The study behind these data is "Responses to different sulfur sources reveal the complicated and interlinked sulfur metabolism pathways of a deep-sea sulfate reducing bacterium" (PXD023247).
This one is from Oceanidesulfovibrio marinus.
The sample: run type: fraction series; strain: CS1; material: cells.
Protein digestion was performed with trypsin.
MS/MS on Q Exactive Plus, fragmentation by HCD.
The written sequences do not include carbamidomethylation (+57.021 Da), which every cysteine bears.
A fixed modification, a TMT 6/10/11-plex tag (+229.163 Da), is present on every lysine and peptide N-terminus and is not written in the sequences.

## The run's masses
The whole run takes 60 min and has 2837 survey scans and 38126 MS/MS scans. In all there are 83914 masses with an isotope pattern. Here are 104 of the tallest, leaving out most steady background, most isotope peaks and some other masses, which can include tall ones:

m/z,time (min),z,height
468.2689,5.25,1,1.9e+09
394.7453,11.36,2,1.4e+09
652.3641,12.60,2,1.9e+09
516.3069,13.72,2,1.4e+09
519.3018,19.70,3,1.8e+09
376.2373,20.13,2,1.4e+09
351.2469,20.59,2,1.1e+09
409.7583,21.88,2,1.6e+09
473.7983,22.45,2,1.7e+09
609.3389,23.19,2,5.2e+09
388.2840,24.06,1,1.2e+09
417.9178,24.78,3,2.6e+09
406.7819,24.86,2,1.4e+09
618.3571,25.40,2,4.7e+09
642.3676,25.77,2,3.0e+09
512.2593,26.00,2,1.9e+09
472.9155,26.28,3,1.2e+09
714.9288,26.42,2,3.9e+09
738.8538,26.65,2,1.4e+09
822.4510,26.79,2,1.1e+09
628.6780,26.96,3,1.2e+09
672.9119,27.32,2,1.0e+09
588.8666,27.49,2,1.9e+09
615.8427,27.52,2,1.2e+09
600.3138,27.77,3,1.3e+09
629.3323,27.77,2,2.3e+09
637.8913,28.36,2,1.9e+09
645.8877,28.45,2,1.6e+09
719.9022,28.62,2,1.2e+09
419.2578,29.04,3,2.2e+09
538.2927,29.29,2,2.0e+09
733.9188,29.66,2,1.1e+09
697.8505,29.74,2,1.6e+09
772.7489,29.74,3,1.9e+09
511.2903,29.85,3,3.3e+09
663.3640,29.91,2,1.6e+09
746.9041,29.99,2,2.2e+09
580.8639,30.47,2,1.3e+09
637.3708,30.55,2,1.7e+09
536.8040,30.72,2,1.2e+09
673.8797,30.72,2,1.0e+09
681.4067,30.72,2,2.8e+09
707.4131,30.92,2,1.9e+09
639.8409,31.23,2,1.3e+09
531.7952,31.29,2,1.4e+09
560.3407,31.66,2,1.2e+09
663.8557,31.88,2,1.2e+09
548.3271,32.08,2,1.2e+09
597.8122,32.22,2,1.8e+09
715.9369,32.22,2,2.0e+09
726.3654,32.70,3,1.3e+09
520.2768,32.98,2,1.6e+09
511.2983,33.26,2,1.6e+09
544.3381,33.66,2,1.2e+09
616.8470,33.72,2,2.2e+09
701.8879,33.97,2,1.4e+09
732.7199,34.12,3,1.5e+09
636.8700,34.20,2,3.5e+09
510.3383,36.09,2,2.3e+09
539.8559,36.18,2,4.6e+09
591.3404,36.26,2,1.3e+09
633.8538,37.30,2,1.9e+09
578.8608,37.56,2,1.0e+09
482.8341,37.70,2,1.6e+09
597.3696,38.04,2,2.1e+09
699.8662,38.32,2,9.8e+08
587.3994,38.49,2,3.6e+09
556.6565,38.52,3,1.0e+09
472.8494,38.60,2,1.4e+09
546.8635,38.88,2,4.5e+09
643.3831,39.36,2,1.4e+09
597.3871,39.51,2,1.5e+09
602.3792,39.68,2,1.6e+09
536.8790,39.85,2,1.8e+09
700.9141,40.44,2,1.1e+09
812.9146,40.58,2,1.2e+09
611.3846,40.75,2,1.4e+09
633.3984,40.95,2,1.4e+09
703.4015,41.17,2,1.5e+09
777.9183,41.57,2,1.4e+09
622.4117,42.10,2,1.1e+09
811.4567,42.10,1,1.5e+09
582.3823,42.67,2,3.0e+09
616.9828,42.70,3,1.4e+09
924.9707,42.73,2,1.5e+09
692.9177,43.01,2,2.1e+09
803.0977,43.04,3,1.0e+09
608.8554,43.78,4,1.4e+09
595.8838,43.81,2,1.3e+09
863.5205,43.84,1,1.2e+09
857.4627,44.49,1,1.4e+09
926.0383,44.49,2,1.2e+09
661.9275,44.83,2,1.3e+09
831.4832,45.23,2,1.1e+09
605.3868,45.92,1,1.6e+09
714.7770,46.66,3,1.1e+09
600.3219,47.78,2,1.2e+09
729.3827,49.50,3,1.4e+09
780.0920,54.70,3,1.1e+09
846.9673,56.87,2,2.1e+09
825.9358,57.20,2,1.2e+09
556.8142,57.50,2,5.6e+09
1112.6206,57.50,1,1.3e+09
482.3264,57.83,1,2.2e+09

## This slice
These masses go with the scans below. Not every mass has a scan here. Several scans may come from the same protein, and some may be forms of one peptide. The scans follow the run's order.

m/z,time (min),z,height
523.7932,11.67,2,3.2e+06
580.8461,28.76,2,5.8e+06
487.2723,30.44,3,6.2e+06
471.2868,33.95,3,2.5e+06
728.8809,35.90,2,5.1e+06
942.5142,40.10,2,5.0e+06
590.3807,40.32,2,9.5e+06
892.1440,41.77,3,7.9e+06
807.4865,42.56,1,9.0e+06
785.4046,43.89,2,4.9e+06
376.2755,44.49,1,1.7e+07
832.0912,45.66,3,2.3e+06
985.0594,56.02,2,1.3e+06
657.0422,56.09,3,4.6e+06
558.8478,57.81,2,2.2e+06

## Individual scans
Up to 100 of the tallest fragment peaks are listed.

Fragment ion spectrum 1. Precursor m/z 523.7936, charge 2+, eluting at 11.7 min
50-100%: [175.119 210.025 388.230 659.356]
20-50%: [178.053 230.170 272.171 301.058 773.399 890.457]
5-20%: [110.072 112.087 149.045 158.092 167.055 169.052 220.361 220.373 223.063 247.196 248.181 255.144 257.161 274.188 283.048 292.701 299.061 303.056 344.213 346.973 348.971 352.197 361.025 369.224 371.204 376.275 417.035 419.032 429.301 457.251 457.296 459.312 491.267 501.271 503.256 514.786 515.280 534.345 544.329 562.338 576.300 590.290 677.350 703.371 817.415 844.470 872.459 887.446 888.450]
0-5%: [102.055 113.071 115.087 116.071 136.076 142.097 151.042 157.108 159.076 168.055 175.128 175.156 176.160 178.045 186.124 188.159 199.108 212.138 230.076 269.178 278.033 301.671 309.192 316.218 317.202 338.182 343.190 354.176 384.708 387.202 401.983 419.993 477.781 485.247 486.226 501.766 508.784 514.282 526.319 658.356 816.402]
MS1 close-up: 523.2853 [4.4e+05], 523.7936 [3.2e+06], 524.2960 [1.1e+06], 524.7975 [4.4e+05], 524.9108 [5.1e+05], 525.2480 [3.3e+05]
Leading candidate: not identified

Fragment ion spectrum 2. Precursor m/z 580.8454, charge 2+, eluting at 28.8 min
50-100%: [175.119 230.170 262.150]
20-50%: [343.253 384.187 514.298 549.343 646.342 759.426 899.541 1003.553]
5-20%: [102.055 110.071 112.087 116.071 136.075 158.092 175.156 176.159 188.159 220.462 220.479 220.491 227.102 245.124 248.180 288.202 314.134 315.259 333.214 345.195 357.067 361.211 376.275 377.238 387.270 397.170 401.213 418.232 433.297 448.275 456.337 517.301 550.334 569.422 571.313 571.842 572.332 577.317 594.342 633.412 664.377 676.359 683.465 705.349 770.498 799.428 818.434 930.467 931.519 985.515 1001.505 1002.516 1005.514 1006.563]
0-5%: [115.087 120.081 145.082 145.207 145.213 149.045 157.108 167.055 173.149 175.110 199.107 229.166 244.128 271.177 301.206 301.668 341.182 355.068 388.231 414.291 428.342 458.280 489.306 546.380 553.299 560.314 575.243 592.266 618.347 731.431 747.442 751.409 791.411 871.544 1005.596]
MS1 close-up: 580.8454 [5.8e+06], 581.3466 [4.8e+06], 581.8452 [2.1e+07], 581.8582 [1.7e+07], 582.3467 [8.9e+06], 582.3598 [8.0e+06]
Leading candidate: LILNSESR, confident, 99%
Ions assigned: 102.055 -> imm. E, 112.087 -> imm. R-NH3, 157.108 -> y1-H2O, 158.092 -> y1-NH3, 175.119 -> y1, 230.170 -> whole tag, 245.124 -> y2-NH3, 262.150 -> y2, 315.259 -> a1, 343.253 -> b1, 401.213 -> y7-NH3++, 428.342 -> a2, 456.337 -> b2, 569.422 -> b3, 571.842 -> parent-H2O++, 572.332 -> parent-NH3++, 575.243 -> y5-NH3, 592.266 -> y5, 683.465 -> b4, 705.349 -> y6, 770.498 -> b5, 818.434 -> y7, 871.544 -> a6, 899.541 -> b6

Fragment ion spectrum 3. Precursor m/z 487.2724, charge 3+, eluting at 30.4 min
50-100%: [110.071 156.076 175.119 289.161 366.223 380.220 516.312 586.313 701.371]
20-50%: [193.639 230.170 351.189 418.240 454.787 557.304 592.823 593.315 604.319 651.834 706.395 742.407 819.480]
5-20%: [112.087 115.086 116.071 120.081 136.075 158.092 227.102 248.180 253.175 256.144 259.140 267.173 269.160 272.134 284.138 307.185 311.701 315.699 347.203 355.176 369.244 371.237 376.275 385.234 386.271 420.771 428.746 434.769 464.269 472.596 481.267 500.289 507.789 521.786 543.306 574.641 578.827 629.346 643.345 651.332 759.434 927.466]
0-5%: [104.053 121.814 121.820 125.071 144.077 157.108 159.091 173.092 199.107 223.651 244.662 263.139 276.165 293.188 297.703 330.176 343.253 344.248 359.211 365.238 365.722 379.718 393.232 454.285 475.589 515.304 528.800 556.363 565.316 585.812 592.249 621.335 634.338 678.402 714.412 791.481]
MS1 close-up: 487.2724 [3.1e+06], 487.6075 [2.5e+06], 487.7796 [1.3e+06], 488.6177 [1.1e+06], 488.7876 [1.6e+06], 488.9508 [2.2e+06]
Leading candidate: RFPEPWAATR, confident, 99%
Ions assigned: 112.087 -> imm. R-NH3, 120.081 -> imm. F, 157.108 -> y1-H2O, 158.092 -> y1-NH3, 159.091 -> imm. W, 173.092 -> AT internal, 175.119 -> y1, 193.639 -> b1++, 199.107 -> PE-CO internal, 227.102 -> PE internal, 230.170 -> whole tag, 256.144 -> PW-CO internal, 259.140 -> y2-NH3, 267.173 -> b2++, 276.165 -> y2, 284.138 -> PW internal, 307.185 -> b3-NH3++, 315.699 -> b3++, 330.176 -> y3-NH3, 347.203 -> y3, 351.189 -> y6++, 355.176 -> PWA internal, 380.220 -> b4++, 386.271 -> b1, 418.240 -> y4, 428.746 -> b5++, 481.267 -> parent-H2O+++, 516.312 -> b2-NH3, 521.786 -> b6++, 557.304 -> b7++, 586.313 -> y5-H2O, 592.823 -> b8++, 604.319 -> y5, 634.338 -> b9-H2O++, 643.345 -> b9++, 701.371 -> y6, 742.407 -> b4-NH3, 759.434 -> b4, 927.466 -> y8

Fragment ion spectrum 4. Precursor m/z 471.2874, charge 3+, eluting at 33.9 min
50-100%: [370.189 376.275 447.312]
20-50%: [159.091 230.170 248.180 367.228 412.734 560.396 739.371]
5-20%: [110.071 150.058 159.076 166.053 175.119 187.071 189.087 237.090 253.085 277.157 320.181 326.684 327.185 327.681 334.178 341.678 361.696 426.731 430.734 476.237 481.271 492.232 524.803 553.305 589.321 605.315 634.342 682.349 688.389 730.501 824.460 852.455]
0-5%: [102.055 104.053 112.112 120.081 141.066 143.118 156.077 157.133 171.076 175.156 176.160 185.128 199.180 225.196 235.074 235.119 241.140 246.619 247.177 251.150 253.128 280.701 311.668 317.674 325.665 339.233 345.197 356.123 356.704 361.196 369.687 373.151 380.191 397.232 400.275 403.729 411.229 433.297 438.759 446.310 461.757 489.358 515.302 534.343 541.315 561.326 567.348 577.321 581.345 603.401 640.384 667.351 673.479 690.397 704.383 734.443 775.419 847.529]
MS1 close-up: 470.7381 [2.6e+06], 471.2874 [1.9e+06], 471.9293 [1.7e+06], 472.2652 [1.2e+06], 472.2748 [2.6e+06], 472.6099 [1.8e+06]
Leading candidate: HWEGLIAK, confident, 99%
Ions assigned: 102.055 -> imm. E, 110.071 -> imm. H, 157.133 -> IA-CO internal, 159.076 -> EG-CO internal, 159.091 -> imm. W, 185.128 -> IA internal, 187.071 -> EG internal, 230.170 -> whole tag, 277.157 -> b2++, 280.701 -> y3++, 339.233 -> a1, 341.678 -> b3++, 367.228 -> b1, 370.189 -> b4++, 373.151 -> WEG internal, 376.275 -> y1, 426.731 -> b5++, 447.312 -> y2, 553.305 -> b2, 560.396 -> y3, 673.479 -> y4, 682.349 -> b3, 730.501 -> y5, 739.371 -> b4, 824.460 -> a5, 852.455 -> b5

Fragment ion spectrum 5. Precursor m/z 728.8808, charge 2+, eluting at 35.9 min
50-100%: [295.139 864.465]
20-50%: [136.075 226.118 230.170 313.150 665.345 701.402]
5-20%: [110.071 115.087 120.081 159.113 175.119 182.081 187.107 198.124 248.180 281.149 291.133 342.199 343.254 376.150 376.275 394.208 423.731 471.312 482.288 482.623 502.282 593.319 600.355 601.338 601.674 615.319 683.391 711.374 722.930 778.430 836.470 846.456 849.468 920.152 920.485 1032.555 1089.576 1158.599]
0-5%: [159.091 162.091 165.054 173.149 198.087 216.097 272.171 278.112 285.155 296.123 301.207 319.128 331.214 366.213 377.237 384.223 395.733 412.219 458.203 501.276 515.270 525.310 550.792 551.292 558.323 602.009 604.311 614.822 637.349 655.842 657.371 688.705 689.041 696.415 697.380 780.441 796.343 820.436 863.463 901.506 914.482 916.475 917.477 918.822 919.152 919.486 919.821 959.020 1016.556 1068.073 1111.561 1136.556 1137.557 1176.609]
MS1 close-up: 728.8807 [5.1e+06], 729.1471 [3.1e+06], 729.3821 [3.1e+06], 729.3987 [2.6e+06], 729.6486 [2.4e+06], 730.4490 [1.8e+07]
Leading candidate: LQETYPQSVY, confident, 99%
Ions assigned: 136.075 -> imm. Y, 182.081 -> y1, 230.170 -> whole tag, 281.149 -> y2, 295.139 -> PQS-H2O internal, 313.150 -> PQS internal, 343.254 -> b1, 412.219 -> PQSV internal, 471.312 -> b2, 600.355 -> b3, 683.391 -> b4-H2O, 701.402 -> b4, 836.470 -> a5, 846.456 -> b5-H2O, 864.465 -> b5, 1089.576 -> b7, 1158.599 -> b8-H2O, 1176.609 -> b8

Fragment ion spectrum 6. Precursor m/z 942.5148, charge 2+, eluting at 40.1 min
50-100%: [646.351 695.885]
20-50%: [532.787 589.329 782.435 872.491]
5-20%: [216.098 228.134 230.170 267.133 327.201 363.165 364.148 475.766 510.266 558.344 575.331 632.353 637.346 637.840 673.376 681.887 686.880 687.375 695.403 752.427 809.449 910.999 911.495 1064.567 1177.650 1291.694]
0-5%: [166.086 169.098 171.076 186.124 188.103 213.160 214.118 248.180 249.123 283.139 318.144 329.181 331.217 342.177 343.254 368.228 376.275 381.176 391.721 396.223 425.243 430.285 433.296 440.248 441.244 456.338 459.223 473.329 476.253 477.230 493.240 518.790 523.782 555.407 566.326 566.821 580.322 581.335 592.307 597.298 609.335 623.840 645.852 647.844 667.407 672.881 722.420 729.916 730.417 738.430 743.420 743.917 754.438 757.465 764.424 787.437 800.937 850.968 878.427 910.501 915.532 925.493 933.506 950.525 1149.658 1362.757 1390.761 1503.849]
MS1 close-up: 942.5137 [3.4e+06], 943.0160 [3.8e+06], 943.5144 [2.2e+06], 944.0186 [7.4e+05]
Leading candidate: TVQHSPANINVINTF, confident, 99%
Ions assigned: 166.086 -> y1, 169.098 -> PA internal, 186.124 -> NV-CO internal, 188.103 -> NT-CO internal, 213.160 -> VI internal, 214.118 -> NV internal, 216.098 -> NT internal, 228.134 -> VQ internal, 230.170 -> whole tag, 249.123 -> y2-H2O, 267.133 -> y2, 283.139 -> PAN internal, 327.201 -> INV internal, 329.181 -> INT internal, 331.217 -> b1, 342.177 -> NIN internal, 363.165 -> y3-H2O, 364.148 -> y3-NH3, 381.176 -> y3, 396.223 -> PANI internal, 430.285 -> b2, 441.244 -> NINV internal, 475.766 -> b7++, 476.253 -> y4-H2O, 477.230 -> y4-NH3, 510.266 -> PANIN internal, 523.782 -> b8-H2O++, 532.787 -> b8++, 558.344 -> b3, 580.322 -> b9-H2O++, 589.329 -> b9++, 609.335 -> PANINV internal, 637.346 -> b10-H2O++, 637.840 -> b10-NH3++, 646.351 -> b10++, 667.407 -> a4, 686.880 -> b11-H2O++, 687.375 -> b11-NH3++, 695.403 -> b4, 695.885 -> b11++, 743.420 -> b12-H2O++, 743.917 -> b12-NH3++, 752.427 -> b12++, 754.438 -> a5, 764.424 -> b5-H2O, 782.435 -> b5, 800.937 -> b13-NH3++, 809.449 -> b13++, 850.968 -> b14-H2O++, 933.506 -> parent-H2O++, 950.525 -> b7, 1064.567 -> b8, 1149.658 -> a9, 1177.650 -> b9, 1291.694 -> b10, 1390.761 -> b11, 1503.849 -> b12

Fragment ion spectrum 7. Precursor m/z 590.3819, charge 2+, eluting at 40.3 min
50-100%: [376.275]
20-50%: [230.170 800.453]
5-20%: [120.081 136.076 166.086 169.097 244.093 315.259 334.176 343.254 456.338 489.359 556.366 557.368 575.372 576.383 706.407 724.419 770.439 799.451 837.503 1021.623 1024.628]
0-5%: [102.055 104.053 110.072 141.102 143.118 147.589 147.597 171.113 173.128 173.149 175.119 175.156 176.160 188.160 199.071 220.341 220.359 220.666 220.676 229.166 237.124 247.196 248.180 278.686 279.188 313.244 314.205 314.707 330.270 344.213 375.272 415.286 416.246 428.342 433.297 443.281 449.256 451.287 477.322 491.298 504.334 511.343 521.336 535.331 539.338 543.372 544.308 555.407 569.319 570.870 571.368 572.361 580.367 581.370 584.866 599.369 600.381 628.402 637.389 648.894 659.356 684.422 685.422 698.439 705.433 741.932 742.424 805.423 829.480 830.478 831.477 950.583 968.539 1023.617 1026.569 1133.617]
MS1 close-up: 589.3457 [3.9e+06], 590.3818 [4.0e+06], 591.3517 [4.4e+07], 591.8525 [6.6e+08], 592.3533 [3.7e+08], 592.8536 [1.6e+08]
Leading candidate: IIGSFGK, possible, 60%
Ions assigned: 120.081 -> imm. F, 230.170 -> whole tag, 315.259 -> a1, 343.254 -> b1, 376.275 -> y1, 415.286 -> y2-H2O, 428.342 -> a2, 433.297 -> y2, 456.338 -> b2, 580.367 -> y3, 581.370 -> parent-H2O++, 706.407 -> y5-H2O, 724.419 -> y5, 837.503 -> y6

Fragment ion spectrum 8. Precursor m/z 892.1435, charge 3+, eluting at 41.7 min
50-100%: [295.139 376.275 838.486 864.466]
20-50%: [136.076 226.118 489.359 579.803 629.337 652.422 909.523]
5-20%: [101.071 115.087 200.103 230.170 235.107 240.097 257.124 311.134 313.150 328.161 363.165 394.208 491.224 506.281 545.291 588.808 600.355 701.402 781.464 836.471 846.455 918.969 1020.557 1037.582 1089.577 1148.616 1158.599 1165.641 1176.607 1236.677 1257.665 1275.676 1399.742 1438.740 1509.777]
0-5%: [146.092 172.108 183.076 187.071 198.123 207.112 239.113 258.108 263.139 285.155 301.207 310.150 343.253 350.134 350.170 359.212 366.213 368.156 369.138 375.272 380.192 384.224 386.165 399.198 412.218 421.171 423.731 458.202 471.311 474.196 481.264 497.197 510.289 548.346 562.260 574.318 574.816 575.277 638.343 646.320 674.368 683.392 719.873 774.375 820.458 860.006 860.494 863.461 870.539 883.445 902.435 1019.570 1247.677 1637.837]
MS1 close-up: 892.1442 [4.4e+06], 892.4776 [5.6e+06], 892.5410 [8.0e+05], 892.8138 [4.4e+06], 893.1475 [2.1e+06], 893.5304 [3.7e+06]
Relative to scan 5, this peptide measures about 1217.66 Da heavier. Recurring here: scan 5's b1, b2, b3, b4, b5, b7 and b8. Moved by the same mass: scan 5's y1 to 1399.742 (y10 here).
Leading candidate: LQETYPQSVYAQQAGEYIK, confident, 99%
Ions assigned: 101.071 -> imm. Q, 136.076 -> imm. Y, 172.108 -> AQ-CO internal, 187.071 -> GE internal, 198.123 -> PQ-CO internal, 200.103 -> AQ internal, 207.112 -> YA-CO internal, 226.118 -> PQ internal, 230.170 -> whole tag, 235.107 -> YA internal, 240.097 -> QE-H2O internal, 257.124 -> QQ internal, 258.108 -> QE internal, 263.139 -> VY internal, 295.139 -> PQS-H2O internal, 313.150 -> PQS internal, 328.161 -> AQQ internal, 343.253 -> b1, 350.134 -> GEY internal, 350.170 -> SVY internal, 363.165 -> YAQ internal, 376.275 -> y1, 386.165 -> QAGE internal, 399.198 -> AQQA internal, 412.218 -> PQSV internal, 421.171 -> AGEY internal, 471.311 -> b2, 489.359 -> y2, 491.224 -> YAQQ internal, 510.289 -> y7-H2O++, 574.318 -> y8-H2O++, 574.816 -> y8-NH3++, 600.355 -> b3, 646.320 -> PQSVYA internal, 652.422 -> y3, 683.392 -> b4-H2O, 701.402 -> b4, 781.464 -> y4, 836.471 -> a5, 838.486 -> y5, 846.455 -> b5-H2O, 864.466 -> b5, 909.523 -> y6, 1019.570 -> y7-H2O, 1020.557 -> y7-NH3, 1037.582 -> y7, 1089.577 -> b7, 1148.616 -> y8-NH3, 1158.599 -> b8-H2O, 1165.641 -> y8, 1176.607 -> b8, 1236.677 -> y9, 1247.677 -> a9, 1257.665 -> b9-H2O, 1275.676 -> b9, 1399.742 -> y10, 1438.740 -> b10, 1509.777 -> b11, 1637.837 -> b12

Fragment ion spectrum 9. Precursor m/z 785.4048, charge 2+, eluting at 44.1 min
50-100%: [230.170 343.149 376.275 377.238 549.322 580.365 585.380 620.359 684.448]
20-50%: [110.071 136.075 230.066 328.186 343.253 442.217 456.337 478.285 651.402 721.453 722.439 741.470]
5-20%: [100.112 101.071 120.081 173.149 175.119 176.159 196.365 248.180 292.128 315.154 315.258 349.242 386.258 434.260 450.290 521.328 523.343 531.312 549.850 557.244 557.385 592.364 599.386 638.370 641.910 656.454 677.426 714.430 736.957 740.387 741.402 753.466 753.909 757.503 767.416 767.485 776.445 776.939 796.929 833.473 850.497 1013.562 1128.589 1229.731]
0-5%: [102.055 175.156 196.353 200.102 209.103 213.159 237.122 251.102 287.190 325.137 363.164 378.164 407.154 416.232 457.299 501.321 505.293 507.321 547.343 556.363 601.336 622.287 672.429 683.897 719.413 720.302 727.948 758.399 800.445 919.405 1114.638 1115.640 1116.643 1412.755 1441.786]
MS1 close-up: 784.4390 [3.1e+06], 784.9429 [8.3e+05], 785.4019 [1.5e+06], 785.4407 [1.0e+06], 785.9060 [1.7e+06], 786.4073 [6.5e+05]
Leading candidate: unidentified

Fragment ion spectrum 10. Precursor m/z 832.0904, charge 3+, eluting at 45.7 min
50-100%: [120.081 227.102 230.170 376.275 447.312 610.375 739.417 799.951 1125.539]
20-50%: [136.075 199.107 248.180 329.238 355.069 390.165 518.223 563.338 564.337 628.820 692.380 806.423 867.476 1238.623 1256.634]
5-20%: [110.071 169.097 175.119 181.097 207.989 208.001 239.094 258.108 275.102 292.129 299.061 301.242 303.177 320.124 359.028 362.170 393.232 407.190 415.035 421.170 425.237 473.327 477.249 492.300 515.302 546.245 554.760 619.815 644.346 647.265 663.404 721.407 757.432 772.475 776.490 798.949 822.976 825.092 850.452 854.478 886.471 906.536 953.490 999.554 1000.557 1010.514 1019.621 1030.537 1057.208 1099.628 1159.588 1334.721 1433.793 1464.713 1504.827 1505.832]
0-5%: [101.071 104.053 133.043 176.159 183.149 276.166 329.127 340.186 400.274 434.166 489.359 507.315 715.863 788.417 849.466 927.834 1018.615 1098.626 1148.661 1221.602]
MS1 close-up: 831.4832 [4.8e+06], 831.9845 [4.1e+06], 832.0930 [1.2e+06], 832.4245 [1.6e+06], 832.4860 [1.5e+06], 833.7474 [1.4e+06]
Leading candidate: YVAENFGDLPEYQEYAK, confident, 99%
Ions assigned: 101.071 -> imm. Q, 120.081 -> imm. F, 136.075 -> imm. Y, 199.107 -> PE-CO internal, 227.102 -> PE internal, 230.170 -> whole tag, 258.108 -> QE internal, 292.129 -> YQ internal, 320.124 -> FGD internal, 340.186 -> LPE internal, 376.275 -> y1, 390.165 -> PEY internal, 393.232 -> b1, 421.170 -> EYQ internal, 425.237 -> y5-H2O++, 434.166 -> NFGD internal, 447.312 -> y2, 492.300 -> b2, 518.223 -> PEYQ internal, 563.338 -> b3, 610.375 -> y3, 619.815 -> y8-H2O++, 628.820 -> y8++, 647.265 -> PEYQE internal, 692.380 -> b4, 721.407 -> y4-H2O, 739.417 -> y4, 788.417 -> b5-H2O, 806.423 -> b5, 849.466 -> y5-H2O, 850.452 -> y5-NH3, 867.476 -> y5, 953.490 -> b6, 1010.514 -> b7, 1030.537 -> y6, 1125.539 -> b8, 1159.588 -> y7, 1221.602 -> b9-NH3, 1238.623 -> b9, 1256.634 -> y8, 1464.713 -> b11

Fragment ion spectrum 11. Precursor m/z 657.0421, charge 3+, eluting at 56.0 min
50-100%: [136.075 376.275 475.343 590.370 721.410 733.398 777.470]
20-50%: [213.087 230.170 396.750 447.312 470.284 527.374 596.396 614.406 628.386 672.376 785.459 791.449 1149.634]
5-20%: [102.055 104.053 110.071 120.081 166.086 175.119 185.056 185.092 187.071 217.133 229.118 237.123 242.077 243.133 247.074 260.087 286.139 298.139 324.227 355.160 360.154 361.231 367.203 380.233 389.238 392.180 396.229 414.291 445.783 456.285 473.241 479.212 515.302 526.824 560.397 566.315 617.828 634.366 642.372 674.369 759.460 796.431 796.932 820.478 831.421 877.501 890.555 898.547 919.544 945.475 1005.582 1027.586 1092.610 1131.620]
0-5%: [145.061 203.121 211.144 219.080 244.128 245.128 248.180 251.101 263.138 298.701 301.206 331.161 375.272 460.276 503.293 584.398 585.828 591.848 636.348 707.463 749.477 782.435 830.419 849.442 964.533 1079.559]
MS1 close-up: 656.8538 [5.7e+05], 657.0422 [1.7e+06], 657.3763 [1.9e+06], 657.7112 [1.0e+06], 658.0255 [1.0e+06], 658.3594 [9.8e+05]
Leading candidate: ALISYLDSGVMDVK, confident, 99%
Ions assigned: 104.053 -> imm. M, 136.075 -> imm. Y, 145.061 -> SG internal, 219.080 -> MD-CO internal, 229.118 -> LD internal, 230.170 -> whole tag, 242.077 -> DSG-H2O internal, 244.128 -> SGV internal, 247.074 -> MD internal, 251.101 -> SY internal, 260.087 -> DSG internal, 301.206 -> b1, 376.275 -> y1, 392.180 -> YLD internal, 414.291 -> b2, 475.343 -> y2, 479.212 -> SYLD internal, 527.374 -> b3, 590.370 -> y3, 596.396 -> b4-H2O, 614.406 -> b4, 721.410 -> y4, 749.477 -> a5, 759.460 -> b5-H2O, 777.470 -> b5, 820.478 -> y5, 877.501 -> y6, 890.555 -> b6, 964.533 -> y7, 1005.582 -> b7, 1079.559 -> y8, 1092.610 -> b8, 1131.620 -> b9-H2O, 1149.634 -> b9
Looks chimeric with: ELAELLEPDPGSGLFR (3+, m/z 658.03): 175.119 -> y1, 636.348 -> y6, 672.376 -> b4, 733.398 -> y7, 785.459 -> b5, 898.547 -> b6, 945.475 -> y9, 1027.586 -> b7

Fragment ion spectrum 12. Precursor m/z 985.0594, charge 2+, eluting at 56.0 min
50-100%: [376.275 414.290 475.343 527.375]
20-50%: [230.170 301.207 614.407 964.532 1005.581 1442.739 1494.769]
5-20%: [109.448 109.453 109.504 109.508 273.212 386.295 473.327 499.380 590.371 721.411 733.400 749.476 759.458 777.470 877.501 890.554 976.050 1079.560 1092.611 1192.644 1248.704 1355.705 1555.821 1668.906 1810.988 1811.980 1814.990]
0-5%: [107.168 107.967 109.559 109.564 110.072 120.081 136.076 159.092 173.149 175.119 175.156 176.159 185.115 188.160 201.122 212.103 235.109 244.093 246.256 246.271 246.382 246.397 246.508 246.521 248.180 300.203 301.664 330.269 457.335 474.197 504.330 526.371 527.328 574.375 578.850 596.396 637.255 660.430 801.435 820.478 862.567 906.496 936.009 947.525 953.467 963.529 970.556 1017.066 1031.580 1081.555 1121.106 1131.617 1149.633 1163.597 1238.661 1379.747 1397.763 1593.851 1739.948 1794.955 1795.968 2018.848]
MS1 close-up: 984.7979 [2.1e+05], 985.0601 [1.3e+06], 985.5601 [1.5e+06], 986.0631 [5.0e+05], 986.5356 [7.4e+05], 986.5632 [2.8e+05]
The same neutral mass as scan 11, at another charge and at about the same time. The peaks in common include scan 11's y1, y2, y3, y4, y5, y6, y7 and y8.
Leading candidate: ALISYLDSGVMDVK, confident, 99%
Ions assigned: 136.076 -> imm. Y, 201.122 -> IS internal, 230.170 -> whole tag, 273.212 -> a1, 301.207 -> b1, 376.275 -> y1, 386.295 -> a2, 414.290 -> b2, 457.335 -> y2-H2O, 475.343 -> y2, 499.380 -> a3, 527.375 -> b3, 590.371 -> y3, 596.396 -> b4-H2O, 614.407 -> b4, 721.411 -> y4, 749.476 -> a5, 759.458 -> b5-H2O, 777.470 -> b5, 820.478 -> y5, 877.501 -> y6, 890.554 -> b6, 964.532 -> y7, 976.050 -> parent-H2O++, 1005.581 -> b7, 1079.560 -> y8, 1092.611 -> b8, 1131.617 -> b9-H2O, 1149.633 -> b9, 1192.644 -> y9, 1248.704 -> b10, 1355.705 -> y10, 1379.747 -> b11, 1442.739 -> y11, 1494.769 -> b12, 1555.821 -> y12, 1593.851 -> b13, 1668.906 -> y13

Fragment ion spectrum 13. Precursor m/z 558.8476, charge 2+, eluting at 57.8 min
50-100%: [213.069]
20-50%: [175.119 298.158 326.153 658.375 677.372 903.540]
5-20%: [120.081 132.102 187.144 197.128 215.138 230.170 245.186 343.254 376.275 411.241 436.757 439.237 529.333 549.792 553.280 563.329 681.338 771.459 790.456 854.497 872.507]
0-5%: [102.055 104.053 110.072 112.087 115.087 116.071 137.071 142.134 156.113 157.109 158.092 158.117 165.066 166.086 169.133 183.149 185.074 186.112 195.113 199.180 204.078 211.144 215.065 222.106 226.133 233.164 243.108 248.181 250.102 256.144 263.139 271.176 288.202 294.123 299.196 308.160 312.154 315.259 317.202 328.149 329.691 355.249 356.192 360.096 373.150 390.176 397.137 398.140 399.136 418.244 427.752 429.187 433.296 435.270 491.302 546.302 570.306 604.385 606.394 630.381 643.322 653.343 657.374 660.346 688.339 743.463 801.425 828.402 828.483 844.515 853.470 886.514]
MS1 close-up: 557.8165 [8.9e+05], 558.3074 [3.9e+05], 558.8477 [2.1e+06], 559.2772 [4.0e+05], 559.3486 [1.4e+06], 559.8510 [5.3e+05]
Leading candidate: LWEITLL, confident, 98%
Ions assigned: 102.055 -> imm. E, 132.102 -> y1, 230.170 -> whole tag, 245.186 -> y2, 315.259 -> a1, 343.254 -> b1, 529.333 -> b2, 630.381 -> a3, 658.375 -> b3, 743.463 -> a4, 771.459 -> b4, 844.515 -> a5, 854.497 -> b5-H2O, 872.507 -> b5

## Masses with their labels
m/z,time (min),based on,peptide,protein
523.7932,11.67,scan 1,unlabelled,-
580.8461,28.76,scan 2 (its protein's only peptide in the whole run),LILNSESR,Dolichyl-diphosphooligosaccharide--protein glycosyltransferase (A0A6P1ZJ06) (rests on one peptide)
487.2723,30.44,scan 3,RFPEPWAATR,Uncharacterized protein (A0A6P1ZIR7)
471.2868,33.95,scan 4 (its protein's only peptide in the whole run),HWEGLIAK,DNA ligase (ATP) (A0ABX6NJE2) (rests on one peptide)
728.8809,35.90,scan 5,LQETYPQSVY,Outer membrane protein assembly factor BamD (A0A6P1ZJD9)
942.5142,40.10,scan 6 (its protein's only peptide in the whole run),TVQHSPANINVINTF,4Fe-4S dicluster domain-containing protein (A0ABX6NAI5) (rests on one peptide)
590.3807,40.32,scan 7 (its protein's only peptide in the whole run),IIGSFGK (uncertain),"site-specific DNA-methyltransferase (adenine-specific) (A0A6P1ZLZ8), if the peptide is right (rests on one peptide)"
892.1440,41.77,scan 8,LQETYPQSVYAQQAGEYIK,Outer membrane protein assembly factor BamD (A0A6P1ZJD9)
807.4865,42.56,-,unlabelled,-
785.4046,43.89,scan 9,unlabelled,-
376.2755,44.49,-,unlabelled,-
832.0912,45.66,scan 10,YVAENFGDLPEYQEYAK,Outer membrane protein assembly factor BamD (A0A6P1ZJD9)
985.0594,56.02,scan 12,ALISYLDSGVMDVK,Uncharacterized protein (A0A6P1ZIR7)
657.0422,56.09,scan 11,ALISYLDSGVMDVK,Uncharacterized protein (A0A6P1ZIR7)
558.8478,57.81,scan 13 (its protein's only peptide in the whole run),LWEITLL,Methyltransferase (A0A6P1ZHY2) (rests on one peptide)

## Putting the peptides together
- Scans 3, 11 and 12: 2 peptides of Uncharacterized protein (DQK91_06830, A0A6P1ZIR7). These scans cover residues 55-78 of its 235 residues.
- Scans 5, 8 and 10: 3 peptides of Outer membrane protein assembly factor BamD (DQK91_06850, A0A6P1ZJD9). These scans cover residues 144-162 and 194-210 of its 243 residues.